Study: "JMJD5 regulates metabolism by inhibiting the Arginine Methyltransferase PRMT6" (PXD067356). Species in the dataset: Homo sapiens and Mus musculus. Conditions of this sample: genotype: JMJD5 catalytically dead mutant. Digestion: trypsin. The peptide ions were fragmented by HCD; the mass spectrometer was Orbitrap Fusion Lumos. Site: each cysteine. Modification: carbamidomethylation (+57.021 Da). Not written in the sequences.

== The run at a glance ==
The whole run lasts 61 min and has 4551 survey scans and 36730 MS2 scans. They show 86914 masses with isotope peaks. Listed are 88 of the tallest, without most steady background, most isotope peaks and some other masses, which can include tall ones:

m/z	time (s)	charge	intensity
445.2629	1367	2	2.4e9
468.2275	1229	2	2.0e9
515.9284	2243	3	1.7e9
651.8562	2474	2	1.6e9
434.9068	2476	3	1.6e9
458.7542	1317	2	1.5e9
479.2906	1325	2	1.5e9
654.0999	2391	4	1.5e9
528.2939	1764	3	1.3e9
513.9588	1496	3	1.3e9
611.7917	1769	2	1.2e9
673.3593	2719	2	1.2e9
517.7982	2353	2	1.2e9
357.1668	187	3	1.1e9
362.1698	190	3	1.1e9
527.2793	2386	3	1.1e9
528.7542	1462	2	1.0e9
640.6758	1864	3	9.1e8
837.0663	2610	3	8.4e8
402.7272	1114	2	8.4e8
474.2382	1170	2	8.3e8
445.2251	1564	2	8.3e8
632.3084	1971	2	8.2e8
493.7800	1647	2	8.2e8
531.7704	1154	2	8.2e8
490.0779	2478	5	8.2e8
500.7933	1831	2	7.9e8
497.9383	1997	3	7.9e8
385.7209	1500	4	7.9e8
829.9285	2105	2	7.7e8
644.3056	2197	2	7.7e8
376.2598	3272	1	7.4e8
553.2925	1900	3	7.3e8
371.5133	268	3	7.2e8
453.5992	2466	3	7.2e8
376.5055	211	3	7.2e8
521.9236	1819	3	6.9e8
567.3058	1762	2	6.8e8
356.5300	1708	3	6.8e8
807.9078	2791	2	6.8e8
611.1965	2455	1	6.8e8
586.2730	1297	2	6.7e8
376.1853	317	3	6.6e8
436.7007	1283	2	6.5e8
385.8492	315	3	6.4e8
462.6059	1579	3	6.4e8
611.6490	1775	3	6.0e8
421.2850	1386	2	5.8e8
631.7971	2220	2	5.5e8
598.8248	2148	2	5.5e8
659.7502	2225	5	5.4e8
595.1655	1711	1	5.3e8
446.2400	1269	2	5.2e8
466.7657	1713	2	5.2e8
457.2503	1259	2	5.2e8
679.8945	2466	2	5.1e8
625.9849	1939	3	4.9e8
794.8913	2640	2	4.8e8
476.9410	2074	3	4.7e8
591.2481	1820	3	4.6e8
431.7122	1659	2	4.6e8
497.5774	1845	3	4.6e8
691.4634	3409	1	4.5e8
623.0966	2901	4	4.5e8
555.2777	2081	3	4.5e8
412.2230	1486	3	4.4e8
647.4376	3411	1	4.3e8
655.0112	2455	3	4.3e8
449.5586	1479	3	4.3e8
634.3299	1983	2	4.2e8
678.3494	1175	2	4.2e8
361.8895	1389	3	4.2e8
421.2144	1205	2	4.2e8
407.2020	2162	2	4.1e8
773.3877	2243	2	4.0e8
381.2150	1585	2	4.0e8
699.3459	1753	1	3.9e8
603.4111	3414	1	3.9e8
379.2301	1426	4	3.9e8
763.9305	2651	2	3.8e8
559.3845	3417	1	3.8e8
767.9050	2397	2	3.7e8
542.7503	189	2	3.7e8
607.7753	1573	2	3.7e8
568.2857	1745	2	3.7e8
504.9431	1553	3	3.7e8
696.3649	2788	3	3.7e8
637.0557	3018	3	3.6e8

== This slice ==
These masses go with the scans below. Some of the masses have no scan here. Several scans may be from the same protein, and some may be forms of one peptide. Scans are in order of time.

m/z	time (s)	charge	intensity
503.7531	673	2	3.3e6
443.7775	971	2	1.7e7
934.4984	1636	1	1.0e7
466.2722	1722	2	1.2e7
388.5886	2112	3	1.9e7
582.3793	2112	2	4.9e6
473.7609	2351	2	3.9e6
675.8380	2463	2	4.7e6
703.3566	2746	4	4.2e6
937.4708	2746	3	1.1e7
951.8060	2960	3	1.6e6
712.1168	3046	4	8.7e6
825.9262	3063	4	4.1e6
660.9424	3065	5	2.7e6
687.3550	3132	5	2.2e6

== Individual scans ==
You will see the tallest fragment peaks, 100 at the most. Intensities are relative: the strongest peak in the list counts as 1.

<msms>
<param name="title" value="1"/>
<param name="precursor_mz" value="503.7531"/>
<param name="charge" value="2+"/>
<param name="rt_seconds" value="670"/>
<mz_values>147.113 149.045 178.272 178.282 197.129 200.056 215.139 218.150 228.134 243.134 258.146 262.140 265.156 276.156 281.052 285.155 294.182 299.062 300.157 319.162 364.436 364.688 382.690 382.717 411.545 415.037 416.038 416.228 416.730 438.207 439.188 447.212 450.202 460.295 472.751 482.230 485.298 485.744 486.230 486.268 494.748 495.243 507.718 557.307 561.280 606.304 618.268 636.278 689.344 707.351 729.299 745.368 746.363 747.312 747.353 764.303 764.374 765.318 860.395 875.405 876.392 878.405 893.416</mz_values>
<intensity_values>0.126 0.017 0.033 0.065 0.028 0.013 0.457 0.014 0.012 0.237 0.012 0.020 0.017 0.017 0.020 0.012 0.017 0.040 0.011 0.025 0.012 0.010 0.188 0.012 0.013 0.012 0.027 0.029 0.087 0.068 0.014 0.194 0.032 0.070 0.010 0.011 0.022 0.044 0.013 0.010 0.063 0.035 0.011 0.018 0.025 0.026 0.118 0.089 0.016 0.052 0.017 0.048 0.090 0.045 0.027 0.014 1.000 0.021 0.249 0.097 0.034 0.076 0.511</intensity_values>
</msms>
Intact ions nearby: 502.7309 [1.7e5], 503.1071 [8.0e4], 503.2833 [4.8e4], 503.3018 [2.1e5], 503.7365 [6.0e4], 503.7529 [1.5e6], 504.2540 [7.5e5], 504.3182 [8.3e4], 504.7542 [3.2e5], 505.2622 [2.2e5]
Fragment ions:
147.113,y1
262.140,y2
319.162,y3
450.202,y4
606.304,y5
707.351,y6
764.374,y7
382.690,y7(2+)
893.416,y8
447.212,y8(2+)
243.134,b2
300.157,b3
557.307,b5
745.368,b7
860.395,b8
689.344,y6-18
746.363,y7-18
747.353,y7-17
875.405,y8-18
876.392,y8-17
438.207,y8-18(2+)
215.139,a2
494.748,p-18(2+)
495.243,p-17(2+)
Peptide: LEGTRMGDK
Chance of being right: 99%
From: U5 small nuclear ribonucleoprotein 200 kDa helicase (SNRNP200, O75643)

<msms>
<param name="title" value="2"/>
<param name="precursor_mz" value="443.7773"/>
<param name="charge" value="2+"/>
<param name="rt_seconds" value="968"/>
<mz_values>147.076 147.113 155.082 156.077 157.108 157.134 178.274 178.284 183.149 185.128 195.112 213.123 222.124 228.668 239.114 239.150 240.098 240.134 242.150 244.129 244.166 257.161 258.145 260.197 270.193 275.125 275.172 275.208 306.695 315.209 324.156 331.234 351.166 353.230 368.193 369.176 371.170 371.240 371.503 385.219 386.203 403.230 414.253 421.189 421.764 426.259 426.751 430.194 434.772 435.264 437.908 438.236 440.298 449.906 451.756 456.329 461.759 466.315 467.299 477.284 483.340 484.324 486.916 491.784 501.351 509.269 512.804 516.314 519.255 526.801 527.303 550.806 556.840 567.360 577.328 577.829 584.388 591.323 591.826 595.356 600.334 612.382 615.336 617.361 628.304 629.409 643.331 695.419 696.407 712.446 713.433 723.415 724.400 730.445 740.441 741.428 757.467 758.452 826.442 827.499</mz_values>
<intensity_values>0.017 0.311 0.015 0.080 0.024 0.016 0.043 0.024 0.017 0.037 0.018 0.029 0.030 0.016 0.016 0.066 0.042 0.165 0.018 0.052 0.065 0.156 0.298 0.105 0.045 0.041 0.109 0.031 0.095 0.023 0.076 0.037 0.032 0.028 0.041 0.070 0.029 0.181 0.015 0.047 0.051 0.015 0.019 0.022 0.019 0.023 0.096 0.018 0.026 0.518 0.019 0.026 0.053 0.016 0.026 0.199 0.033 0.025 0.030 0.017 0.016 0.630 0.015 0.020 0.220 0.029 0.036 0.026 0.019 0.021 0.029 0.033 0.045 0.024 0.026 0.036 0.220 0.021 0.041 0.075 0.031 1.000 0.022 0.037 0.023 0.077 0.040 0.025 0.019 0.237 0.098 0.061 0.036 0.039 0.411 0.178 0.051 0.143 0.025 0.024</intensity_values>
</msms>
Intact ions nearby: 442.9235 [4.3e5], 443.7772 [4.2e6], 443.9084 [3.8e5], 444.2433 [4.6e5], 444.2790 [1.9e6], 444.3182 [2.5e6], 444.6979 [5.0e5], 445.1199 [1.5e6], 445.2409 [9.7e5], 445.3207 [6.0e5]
Fragment ions:
147.113,y1
275.172,y2
403.230,y3
516.314,y4
617.361,y5
730.445,y6
270.193,b2
371.240,b3
484.324,b4
612.382,b5
306.695,b5(2+)
740.441,b6
257.161,y2-18
258.145,y2-17
385.219,y3-18
386.203,y3-17
600.334,y5-17
353.230,b3-18
466.315,b4-18
467.299,b4-17
595.356,b5-17
723.415,b6-17
456.329,a4
584.388,a5
712.446,a6
434.772,p-18(2+)
435.264,p-17(2+)
242.150,internal LQ
Peptide: RLTLQQK
Chance of being right: 99%
From: U5 small nuclear ribonucleoprotein 200 kDa helicase (SNRNP200, O75643) (or a close relative)

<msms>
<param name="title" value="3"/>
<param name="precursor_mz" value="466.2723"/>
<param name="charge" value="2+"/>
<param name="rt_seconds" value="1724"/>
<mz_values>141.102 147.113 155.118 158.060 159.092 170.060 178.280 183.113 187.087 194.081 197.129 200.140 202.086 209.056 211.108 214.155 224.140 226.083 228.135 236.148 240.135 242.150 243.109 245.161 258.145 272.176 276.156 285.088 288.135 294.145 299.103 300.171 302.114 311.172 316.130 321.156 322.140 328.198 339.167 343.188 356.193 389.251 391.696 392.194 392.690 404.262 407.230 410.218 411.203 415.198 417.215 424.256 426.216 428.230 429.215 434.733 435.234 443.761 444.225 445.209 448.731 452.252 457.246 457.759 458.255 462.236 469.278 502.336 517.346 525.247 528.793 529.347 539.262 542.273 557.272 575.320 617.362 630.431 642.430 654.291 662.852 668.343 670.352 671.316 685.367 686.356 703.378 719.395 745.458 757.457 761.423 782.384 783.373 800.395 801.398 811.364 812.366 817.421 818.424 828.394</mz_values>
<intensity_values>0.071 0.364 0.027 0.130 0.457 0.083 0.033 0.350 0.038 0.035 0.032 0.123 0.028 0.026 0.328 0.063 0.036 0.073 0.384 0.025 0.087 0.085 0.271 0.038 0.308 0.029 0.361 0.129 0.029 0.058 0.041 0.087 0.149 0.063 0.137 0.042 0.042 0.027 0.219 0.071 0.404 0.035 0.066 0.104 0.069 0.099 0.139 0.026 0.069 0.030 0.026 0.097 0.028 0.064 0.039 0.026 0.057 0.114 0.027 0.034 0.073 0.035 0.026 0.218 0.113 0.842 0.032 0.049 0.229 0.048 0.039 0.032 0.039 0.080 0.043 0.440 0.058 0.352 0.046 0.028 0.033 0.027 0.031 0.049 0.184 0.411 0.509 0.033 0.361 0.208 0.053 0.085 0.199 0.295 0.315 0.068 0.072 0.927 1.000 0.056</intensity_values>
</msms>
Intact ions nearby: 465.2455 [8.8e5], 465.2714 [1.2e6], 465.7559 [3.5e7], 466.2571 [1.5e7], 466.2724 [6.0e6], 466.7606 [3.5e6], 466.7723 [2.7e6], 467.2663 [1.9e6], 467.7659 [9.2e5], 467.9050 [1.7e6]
Fragment ions:
147.113,y1
404.262,y3
517.346,y4
630.431,y5
745.458,y6
302.114,b2
415.198,b3
457.759,p-17(2+)
159.092,immonium W
Peptide: WDIITRK
Chance of being right: 95%
From: U5 small nuclear ribonucleoprotein 200 kDa helicase (SNRNP200, O75643)
Probable second peptide in the scan: LNQLWEK (2+, m/z 465.76): b2 228.135, y2 276.156, b3 356.193, y3 462.236, b4 469.278, y4 575.320, y5 703.378, y6 817.421

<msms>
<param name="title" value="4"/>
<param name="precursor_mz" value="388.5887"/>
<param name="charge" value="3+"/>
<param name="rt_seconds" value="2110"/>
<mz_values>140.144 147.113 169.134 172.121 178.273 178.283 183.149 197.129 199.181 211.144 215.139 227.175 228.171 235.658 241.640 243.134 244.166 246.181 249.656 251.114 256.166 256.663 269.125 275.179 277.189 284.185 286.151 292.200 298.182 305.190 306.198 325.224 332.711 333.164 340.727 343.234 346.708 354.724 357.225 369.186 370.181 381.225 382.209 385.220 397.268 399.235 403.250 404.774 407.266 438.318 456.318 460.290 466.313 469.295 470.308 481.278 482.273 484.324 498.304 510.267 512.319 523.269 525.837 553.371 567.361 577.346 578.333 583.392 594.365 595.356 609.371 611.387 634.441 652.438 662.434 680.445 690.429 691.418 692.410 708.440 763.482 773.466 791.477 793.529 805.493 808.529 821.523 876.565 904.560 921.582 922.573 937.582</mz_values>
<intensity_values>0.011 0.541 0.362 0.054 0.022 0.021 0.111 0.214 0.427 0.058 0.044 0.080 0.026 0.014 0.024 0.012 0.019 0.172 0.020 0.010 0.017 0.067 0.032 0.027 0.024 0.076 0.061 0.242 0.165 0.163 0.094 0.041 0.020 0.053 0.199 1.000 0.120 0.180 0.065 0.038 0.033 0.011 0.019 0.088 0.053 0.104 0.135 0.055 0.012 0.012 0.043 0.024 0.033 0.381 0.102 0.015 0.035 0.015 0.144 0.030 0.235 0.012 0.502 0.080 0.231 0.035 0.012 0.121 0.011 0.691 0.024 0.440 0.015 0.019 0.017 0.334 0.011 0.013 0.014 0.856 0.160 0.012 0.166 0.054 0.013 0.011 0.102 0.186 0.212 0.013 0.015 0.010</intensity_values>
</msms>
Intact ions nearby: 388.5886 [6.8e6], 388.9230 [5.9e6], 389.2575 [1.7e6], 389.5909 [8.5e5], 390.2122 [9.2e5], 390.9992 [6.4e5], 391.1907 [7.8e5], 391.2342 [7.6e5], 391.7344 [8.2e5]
Fragment ions:
147.113,y1
246.181,y2
343.234,y3
172.121,y3(2+)
456.318,y4
553.371,y5
277.189,y5(2+)
652.438,y6
404.774,y7(2+)
937.582,y8
469.295,y8(2+)
525.837,y9(2+)
227.175,b2
512.319,b4
256.663,b4(2+)
611.387,b5
306.198,b5(2+)
708.440,b6
354.724,b6(2+)
821.523,b7
228.171,y2-18
325.224,y3-18
460.290,y8-18(2+)
594.365,b5-17
690.429,b6-18
691.418,b6-17
199.181,a2
484.324,a4
583.392,a5
680.445,a6
793.529,a7
169.134,internal VP-28
183.149,internal PI-28
197.129,internal VP
211.144,internal PI
215.139,internal LE-28
243.134,internal LE
286.151,internal ER
381.225,internal LER-18
385.220,internal ERV
399.235,internal LER
407.266,internal VPIP
466.313,internal RVPI
482.273,internal ERVP
498.304,internal LERV
Peptide: LLERVPIPVK
Chance of being right: 99%
From: U5 small nuclear ribonucleoprotein 200 kDa helicase (SNRNP200, O75643)

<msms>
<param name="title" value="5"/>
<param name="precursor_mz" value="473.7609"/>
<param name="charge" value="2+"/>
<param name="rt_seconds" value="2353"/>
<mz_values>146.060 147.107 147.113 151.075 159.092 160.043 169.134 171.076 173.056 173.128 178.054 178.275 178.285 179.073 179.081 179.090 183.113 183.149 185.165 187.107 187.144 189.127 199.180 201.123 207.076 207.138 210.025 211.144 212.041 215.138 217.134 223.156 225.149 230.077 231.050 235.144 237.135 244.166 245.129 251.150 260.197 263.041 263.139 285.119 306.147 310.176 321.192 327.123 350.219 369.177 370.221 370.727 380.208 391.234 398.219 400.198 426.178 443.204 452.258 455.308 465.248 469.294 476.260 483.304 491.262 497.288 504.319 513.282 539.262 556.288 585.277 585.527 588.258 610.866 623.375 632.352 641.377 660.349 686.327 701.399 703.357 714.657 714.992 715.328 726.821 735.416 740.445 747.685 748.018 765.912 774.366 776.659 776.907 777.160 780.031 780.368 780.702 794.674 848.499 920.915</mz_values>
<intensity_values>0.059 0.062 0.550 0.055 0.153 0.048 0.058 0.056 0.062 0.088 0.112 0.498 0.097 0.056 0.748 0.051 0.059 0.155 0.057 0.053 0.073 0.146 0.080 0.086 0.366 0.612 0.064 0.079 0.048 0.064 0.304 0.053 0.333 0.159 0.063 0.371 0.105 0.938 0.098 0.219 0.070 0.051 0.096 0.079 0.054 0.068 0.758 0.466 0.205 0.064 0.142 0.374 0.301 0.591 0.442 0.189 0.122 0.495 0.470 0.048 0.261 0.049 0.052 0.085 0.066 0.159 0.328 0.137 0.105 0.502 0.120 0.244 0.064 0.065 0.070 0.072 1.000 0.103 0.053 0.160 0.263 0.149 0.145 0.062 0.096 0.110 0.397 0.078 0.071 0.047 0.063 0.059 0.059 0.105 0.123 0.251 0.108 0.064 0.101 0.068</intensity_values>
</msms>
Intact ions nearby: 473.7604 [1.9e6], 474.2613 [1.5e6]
Fragment ions:
147.113,y1
244.166,y2
391.234,y3
504.319,y4
641.377,y5
321.192,y5(2+)
740.445,y6
370.727,y6(2+)
207.076,b1
306.147,b2
443.204,b3
556.288,b4
703.357,b5
179.081,a1
465.248,p-17(2+)
217.134,internal FP-28
223.156,internal HL-28
237.135,internal VH
245.129,internal FP
251.150,internal HL
350.219,internal VHL
398.219,internal HLF
497.288,internal VHLF
Peptide: [+43.0058]-YVHLFPK
Chance of being right: 85%
From: U5 small nuclear ribonucleoprotein 200 kDa helicase (SNRNP200, O75643)

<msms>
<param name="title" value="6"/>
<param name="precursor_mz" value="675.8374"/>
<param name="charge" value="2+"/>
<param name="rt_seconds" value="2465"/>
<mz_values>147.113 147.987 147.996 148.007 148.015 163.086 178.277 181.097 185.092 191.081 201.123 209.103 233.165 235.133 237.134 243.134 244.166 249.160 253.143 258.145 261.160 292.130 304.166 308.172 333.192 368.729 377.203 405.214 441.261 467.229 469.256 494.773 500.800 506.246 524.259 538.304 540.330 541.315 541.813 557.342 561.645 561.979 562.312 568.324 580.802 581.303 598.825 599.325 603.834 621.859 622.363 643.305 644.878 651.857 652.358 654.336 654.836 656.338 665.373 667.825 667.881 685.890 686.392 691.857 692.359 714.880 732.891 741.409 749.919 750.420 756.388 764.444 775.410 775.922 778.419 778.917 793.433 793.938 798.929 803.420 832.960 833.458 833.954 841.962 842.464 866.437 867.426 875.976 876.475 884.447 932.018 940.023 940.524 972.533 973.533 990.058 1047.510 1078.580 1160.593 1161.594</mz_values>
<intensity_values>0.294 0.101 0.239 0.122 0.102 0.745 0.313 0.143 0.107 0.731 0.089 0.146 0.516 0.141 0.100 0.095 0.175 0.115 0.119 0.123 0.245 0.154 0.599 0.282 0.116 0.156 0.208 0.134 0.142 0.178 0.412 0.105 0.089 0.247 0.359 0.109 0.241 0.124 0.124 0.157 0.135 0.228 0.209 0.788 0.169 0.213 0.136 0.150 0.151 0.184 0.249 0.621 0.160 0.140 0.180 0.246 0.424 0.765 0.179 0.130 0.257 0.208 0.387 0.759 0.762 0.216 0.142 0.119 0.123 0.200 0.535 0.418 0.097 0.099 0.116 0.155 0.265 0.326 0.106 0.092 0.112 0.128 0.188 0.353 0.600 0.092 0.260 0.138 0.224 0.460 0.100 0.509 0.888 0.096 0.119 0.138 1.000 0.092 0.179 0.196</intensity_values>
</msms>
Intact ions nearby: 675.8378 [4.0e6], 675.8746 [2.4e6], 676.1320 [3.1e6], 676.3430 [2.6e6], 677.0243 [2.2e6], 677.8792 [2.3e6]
Fragment ions:
147.113,y1
377.203,y3
506.246,y4
643.305,y5
756.388,y6
884.447,y7
1047.510,y8
524.259,y8(2+)
1160.593,y9
580.802,y9(2+)
191.081,b1
304.166,b2
467.229,b3
258.145,y2-18
866.437,y7-18
867.426,y7-17
163.086,a1
405.214,internal LYQ
581.303,y9(2+)+i
1161.594,y9+i
Peptide: [+43.0058]-FLYQLHETEK
Chance of being right: 90%
From: U5 small nuclear ribonucleoprotein 200 kDa helicase (SNRNP200, O75643)

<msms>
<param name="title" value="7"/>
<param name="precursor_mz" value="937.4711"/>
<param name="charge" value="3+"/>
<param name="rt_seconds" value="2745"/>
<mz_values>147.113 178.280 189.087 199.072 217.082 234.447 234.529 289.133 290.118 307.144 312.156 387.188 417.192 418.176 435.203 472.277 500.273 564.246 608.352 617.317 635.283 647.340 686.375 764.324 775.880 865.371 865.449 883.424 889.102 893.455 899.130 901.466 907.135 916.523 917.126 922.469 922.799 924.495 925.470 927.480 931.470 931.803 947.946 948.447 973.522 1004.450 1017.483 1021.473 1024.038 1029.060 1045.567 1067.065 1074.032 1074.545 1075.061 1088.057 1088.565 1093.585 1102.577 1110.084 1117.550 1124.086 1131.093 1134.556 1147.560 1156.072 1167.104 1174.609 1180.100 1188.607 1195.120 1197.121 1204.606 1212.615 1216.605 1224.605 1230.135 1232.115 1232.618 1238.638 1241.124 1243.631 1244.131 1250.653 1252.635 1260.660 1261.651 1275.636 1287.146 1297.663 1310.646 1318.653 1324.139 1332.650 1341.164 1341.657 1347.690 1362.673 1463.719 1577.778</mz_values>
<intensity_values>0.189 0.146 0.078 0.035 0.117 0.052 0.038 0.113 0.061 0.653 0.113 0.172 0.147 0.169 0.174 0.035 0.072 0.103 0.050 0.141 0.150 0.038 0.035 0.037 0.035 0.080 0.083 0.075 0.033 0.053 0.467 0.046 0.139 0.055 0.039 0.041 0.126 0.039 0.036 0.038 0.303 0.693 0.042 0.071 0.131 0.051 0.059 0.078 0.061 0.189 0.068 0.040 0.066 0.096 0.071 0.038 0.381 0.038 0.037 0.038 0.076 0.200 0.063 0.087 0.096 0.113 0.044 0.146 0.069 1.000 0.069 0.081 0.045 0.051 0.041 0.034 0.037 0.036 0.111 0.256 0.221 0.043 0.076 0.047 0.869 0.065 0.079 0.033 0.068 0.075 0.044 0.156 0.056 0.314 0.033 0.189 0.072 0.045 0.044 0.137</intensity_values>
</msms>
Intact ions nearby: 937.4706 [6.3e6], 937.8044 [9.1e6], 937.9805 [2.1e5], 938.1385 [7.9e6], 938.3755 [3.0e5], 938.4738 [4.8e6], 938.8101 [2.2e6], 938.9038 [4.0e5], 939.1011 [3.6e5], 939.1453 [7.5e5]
Fragment ions:
147.113,y1
307.144,y2
435.203,y3
564.246,y4
635.283,y5
764.324,y6
865.371,y7
1021.473,y8
1134.556,y9
617.317,y10(2+)
1362.673,y11
1463.719,y12
775.880,y13(2+)
883.424,y16(2+)
947.946,y17(2+)
1156.072,y20(2+)
1212.615,y21(2+)
1241.124,y22(2+)
1297.663,y23(2+)
865.449,y23(3+)
899.130,y24(3+)
217.082,b2
387.188,b4
500.273,b5
647.340,b6
916.523,b8
1045.567,b9
1260.660,b12
1347.690,b13
1577.778,b15
973.522,b18(2+)
1024.038,b19(2+)
1088.565,b20(2+)
1124.086,b21(2+)
1188.607,b22(2+)
1252.635,b23(2+)
1332.650,b24(2+)
289.133,y2-18
290.118,y2-17
417.192,y3-18
418.176,y3-17
1004.450,y8-17
1216.605,y10-17
1017.483,y18-17(2+)
1074.032,y19-17(2+)
1147.560,y20-17(2+)
1232.115,y22-18(2+)
1232.618,y22-17(2+)
199.072,b2-18
312.156,b3-18
1243.631,b12-17
1180.100,b22-17(2+)
1244.131,b23-17(2+)
1324.139,b24-17(2+)
189.087,a2
472.277,a5
931.470,p-18(3+)
931.803,p-17(3+)
948.447,y17(2+)+i
Peptide: DTLGLFLREGSASTEVLRTEAEQCK
Chance of being right: 99%
From: U5 small nuclear ribonucleoprotein 200 kDa helicase (SNRNP200, O75643)

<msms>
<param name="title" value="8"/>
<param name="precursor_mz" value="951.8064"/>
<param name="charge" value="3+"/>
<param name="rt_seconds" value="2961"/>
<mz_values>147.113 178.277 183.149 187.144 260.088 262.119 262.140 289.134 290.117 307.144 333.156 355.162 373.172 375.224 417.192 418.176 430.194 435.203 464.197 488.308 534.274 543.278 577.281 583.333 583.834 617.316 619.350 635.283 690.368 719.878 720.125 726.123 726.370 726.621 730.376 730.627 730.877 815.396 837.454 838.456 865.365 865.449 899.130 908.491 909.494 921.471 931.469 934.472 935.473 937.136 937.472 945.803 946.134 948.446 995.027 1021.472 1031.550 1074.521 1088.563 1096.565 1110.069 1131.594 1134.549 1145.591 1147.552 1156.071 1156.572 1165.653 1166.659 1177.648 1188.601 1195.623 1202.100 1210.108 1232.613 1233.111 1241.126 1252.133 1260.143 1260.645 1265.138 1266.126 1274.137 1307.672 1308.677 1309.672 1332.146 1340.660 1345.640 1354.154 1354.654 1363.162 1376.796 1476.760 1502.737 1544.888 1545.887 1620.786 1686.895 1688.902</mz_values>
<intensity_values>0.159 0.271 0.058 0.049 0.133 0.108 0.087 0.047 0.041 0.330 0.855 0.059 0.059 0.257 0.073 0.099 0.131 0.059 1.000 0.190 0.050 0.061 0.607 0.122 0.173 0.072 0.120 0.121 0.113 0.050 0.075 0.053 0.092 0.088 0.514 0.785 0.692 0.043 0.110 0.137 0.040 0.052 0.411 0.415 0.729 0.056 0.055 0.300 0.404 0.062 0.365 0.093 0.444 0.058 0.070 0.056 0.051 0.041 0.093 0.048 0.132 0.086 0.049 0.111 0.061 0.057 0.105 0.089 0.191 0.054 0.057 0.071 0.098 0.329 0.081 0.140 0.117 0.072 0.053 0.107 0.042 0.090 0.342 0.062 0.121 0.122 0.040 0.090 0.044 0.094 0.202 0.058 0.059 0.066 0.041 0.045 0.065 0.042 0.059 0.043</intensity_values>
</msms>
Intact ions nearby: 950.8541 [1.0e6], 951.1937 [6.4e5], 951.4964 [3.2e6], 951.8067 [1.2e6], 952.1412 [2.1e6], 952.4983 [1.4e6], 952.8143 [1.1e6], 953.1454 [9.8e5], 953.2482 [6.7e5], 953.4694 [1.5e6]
Fragment ions:
147.113,y1
307.144,y2
435.203,y3
635.283,y5
865.365,y7
1021.472,y8
1134.549,y9
617.316,y10(2+)
1156.071,y20(2+)
1241.126,y22(2+)
865.449,y23(3+)
899.130,y24(3+)
260.088,b2
373.172,b3
430.194,b4
543.278,b5
1145.591,b10
1620.786,b15
995.027,b18(2+)
1110.069,b20(2+)
1210.108,b22(2+)
1274.137,b23(2+)
1354.154,b24(2+)
289.134,y2-18
290.117,y2-17
417.192,y3-18
418.176,y3-17
1345.640,y11-17
1147.552,y20-17(2+)
355.162,b3-18
1265.138,b23-18(2+)
945.803,p-18(3+)
946.134,p-17(3+)
1156.572,y20(2+)+i
1354.654,b24(2+)+i
Peptide: [+43.0058]-DTLGLFLREGSASTEVLRTEAEQCK
Chance of being right: 40%
From: U5 small nuclear ribonucleoprotein 200 kDa helicase (SNRNP200, O75643), if the peptide is right

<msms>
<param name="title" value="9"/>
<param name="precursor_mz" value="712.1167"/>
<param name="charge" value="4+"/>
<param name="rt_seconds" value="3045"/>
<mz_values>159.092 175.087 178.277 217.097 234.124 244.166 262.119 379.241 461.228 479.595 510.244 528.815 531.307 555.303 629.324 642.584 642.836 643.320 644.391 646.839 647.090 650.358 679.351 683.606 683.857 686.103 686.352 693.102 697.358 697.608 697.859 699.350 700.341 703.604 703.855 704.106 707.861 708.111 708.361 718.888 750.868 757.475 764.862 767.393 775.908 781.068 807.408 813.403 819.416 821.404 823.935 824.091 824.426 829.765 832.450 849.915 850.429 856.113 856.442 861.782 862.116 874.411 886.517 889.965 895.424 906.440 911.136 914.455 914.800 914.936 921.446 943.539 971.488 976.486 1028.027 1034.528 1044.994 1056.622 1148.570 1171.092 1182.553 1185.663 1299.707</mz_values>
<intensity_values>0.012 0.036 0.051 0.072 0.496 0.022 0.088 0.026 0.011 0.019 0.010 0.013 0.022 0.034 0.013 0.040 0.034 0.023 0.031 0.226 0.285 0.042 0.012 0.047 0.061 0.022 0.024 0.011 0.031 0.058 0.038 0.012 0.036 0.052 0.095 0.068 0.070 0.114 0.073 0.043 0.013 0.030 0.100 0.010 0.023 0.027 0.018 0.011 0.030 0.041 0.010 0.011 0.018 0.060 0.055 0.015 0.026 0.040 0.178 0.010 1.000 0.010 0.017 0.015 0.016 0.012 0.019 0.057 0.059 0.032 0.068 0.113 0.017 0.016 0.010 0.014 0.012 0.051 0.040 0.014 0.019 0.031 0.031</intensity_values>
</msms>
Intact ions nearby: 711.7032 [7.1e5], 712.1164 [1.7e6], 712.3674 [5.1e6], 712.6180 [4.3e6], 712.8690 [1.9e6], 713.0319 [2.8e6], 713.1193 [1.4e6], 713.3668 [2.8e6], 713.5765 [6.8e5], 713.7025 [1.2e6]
Fragment ions:
244.166,y2
531.307,y4
644.391,y5
757.475,y6
379.241,y6(2+)
886.517,y7
943.539,y8
1056.622,y9
528.815,y9(2+)
1185.663,y10
1299.707,y11
650.358,y11(2+)
718.888,y12(2+)
479.595,y12(3+)
775.908,y13(2+)
832.450,y14(2+)
555.303,y14(3+)
889.965,y15(2+)
971.488,y16(2+)
829.765,y20(3+)
862.116,y21(3+)
646.839,y21(4+)
911.136,y22(3+)
683.606,y22(4+)
262.119,b2
1182.553,b9
895.424,b14(2+)
1044.994,b17(2+)
824.426,b20(3+)
767.393,y13-17(2+)
823.935,y14-17(2+)
764.862,b12-18(2+)
234.124,a2
707.861,p-17(4+)
647.090,y21(4+)+i
683.857,y22(4+)+i
708.111,p-17(4+)+i
708.361,p-17(4+)+2i
Peptide: NFPFERLYDLNHNEIGELIRMPK
Chance of being right: 99%
From: U5 small nuclear ribonucleoprotein 200 kDa helicase (SNRNP200, O75643)

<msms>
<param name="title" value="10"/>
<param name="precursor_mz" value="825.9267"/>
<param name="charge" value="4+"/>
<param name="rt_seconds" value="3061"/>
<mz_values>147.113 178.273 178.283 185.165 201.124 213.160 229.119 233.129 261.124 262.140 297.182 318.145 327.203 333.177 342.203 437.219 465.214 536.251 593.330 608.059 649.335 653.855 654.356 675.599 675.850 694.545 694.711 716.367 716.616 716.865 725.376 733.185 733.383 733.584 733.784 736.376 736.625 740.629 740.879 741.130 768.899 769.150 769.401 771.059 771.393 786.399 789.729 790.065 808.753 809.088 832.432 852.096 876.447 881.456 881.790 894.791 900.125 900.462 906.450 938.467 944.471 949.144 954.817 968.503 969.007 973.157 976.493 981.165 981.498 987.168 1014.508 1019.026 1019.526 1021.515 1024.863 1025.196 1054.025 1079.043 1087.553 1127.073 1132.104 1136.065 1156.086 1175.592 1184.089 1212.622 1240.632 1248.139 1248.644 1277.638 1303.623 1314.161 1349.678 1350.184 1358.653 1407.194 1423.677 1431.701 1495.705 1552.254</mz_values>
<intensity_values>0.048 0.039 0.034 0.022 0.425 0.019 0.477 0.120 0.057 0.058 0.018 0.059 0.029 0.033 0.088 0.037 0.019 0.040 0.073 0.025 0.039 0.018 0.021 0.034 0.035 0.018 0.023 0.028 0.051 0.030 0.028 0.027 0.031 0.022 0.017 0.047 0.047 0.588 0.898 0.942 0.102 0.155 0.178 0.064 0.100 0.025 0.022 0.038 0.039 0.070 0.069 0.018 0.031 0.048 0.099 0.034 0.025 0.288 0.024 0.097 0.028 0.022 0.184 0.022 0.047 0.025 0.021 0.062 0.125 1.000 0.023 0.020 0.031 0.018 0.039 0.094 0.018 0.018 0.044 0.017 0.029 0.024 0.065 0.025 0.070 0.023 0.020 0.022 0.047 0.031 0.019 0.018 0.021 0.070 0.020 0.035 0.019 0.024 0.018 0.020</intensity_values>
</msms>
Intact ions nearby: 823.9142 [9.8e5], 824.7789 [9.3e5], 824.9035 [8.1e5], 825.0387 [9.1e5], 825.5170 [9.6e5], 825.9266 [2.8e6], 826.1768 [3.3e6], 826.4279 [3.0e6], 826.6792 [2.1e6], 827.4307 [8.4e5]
Fragment ions:
147.113,y1
262.140,y2
333.177,y3
593.330,y5
653.855,y11(2+)
1019.026,y18(2+)
1087.553,y19(2+)
725.376,y19(3+)
1156.086,y20(2+)
771.059,y20(3+)
1212.622,y21(2+)
808.753,y21(3+)
1248.139,y22(2+)
832.432,y22(3+)
881.456,y23(3+)
1350.184,y24(2+)
900.462,y24(3+)
954.817,y25(3+)
987.168,y26(3+)
740.629,y26(4+)
1024.863,y27(3+)
768.899,y27(4+)
229.119,b2
342.203,b3
1079.043,y19-17(2+)
201.124,a2
318.145,internal PYG
465.214,internal PYGF
536.251,internal PYGFA
649.335,internal PYGFAI
654.356,y11(2+)+i
740.879,y26(4+)+i
741.130,y26(4+)+2i
769.150,y27(4+)+i
769.401,y27(4+)+2i
771.393,y20(3+)+i
809.088,y21(3+)+i
881.790,y23(3+)+i
1019.526,y18(2+)+i
1025.196,y27(3+)+i
1248.644,y22(2+)+i
Peptide: DLLPYGFAIHHAGMTRVDRTLVEDLFADK
Chance of being right: 99%
From: U5 small nuclear ribonucleoprotein 200 kDa helicase (SNRNP200, O75643)

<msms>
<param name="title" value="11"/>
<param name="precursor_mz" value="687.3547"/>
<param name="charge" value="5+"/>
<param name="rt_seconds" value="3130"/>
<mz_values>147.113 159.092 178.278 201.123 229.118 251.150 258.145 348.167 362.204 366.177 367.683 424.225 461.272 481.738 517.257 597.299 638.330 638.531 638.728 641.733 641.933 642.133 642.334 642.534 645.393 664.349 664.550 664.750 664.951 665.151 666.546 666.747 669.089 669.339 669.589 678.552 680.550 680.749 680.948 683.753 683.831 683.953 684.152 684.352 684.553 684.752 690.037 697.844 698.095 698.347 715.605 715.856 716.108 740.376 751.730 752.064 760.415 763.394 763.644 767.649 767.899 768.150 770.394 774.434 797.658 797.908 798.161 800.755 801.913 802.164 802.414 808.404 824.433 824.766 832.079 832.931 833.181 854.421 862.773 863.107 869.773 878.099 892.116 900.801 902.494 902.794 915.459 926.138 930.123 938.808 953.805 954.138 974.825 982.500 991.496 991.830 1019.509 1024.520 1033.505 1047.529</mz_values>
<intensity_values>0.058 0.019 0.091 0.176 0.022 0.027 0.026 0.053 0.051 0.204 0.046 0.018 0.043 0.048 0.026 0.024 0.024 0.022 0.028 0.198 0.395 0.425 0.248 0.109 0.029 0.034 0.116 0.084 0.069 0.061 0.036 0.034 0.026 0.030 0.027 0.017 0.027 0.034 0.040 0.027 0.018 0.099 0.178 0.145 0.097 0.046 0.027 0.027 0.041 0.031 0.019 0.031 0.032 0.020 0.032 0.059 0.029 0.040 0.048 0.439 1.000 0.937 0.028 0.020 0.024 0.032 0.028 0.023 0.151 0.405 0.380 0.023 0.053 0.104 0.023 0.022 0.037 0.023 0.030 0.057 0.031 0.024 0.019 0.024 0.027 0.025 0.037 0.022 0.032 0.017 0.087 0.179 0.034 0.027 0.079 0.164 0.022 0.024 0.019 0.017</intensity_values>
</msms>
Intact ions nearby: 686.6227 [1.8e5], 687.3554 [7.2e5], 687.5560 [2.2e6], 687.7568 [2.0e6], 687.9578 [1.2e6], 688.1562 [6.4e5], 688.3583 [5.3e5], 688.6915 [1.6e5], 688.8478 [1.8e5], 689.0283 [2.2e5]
Fragment ions:
147.113,y1
362.204,y3
461.272,y4
645.393,y6
760.415,y7
751.730,y18(3+)
800.755,y19(3+)
824.433,y20(3+)
862.773,y21(3+)
938.808,y23(3+)
641.733,y26(5+)
664.349,y27(5+)
229.118,b2
366.177,b3
367.683,b6(2+)
424.225,b7(2+)
481.738,b8(2+)
1033.505,b9
517.257,b9(2+)
683.831,b11(2+)
740.376,b12(2+)
930.123,b22(3+)
953.805,b23(3+)
991.496,b24(3+)
1024.520,b25(3+)
258.145,y2-17
348.167,b3-18
201.123,a2
683.753,p-18(5+)
683.953,p-17(5+)
159.092,immonium W
641.933,y26(5+)+i
642.133,y26(5+)+2i
642.334,y26(5+)+3i
664.550,y27(5+)+i
664.750,y27(5+)+2i
664.951,y27(5+)+3i
684.152,p-17(5+)+i
684.352,p-17(5+)+2i
684.553,p-17(5+)+3i
752.064,y18(3+)+i
824.766,y20(3+)+i
863.107,y21(3+)+i
954.138,b23(3+)+i
991.830,b24(3+)+i
Peptide: DLHPRDIDAFWLQRQLSRFYDDAIVSQK
Chance of being right: 99%
From: U5 small nuclear ribonucleoprotein 200 kDa helicase (SNRNP200, O75643)

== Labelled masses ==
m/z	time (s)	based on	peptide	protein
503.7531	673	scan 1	LEGTRMGDK	SNRNP200
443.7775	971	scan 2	RLTLQQK	SNRNP200 (or a close relative)
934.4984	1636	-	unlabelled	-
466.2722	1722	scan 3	WDIITRK	SNRNP200
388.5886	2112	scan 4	LLERVPIPVK	SNRNP200
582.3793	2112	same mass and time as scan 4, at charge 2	LLERVPIPVK	SNRNP200
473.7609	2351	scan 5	[+43.0058]-YVHLFPK	SNRNP200
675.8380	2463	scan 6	[+43.0058]-FLYQLHETEK	SNRNP200
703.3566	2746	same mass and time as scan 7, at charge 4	DTLGLFLREGSASTEVLRTEAEQCK	SNRNP200
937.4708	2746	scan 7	DTLGLFLREGSASTEVLRTEAEQCK	SNRNP200
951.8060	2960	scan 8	[+43.0058]-DTLGLFLREGSASTEVLRTEAEQCK (only a guess)	SNRNP200, if the peptide is right
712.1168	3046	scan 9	NFPFERLYDLNHNEIGELIRMPK	SNRNP200
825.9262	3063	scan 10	DLLPYGFAIHHAGMTRVDRTLVEDLFADK	SNRNP200
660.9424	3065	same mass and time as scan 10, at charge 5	DLLPYGFAIHHAGMTRVDRTLVEDLFADK	SNRNP200
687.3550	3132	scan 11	DLHPRDIDAFWLQRQLSRFYDDAIVSQK	SNRNP200

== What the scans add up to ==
- Scans 1, 2, 3, 4, 5, 6, 7, 9, 10 and 11: 10 peptides of U5 small nuclear ribonucleoprotein 200 kDa helicase (SNRNP200, O75643). These scans cover residues 47-55, 257-284, 359-368, 593-599, 746-770, 776-804, 1040-1049, 1147-1169, 1177-1183 and 2081-2087 of its 2136 residues. 1 of the peptides could also come from a close relative. Scan 8 may belong here too.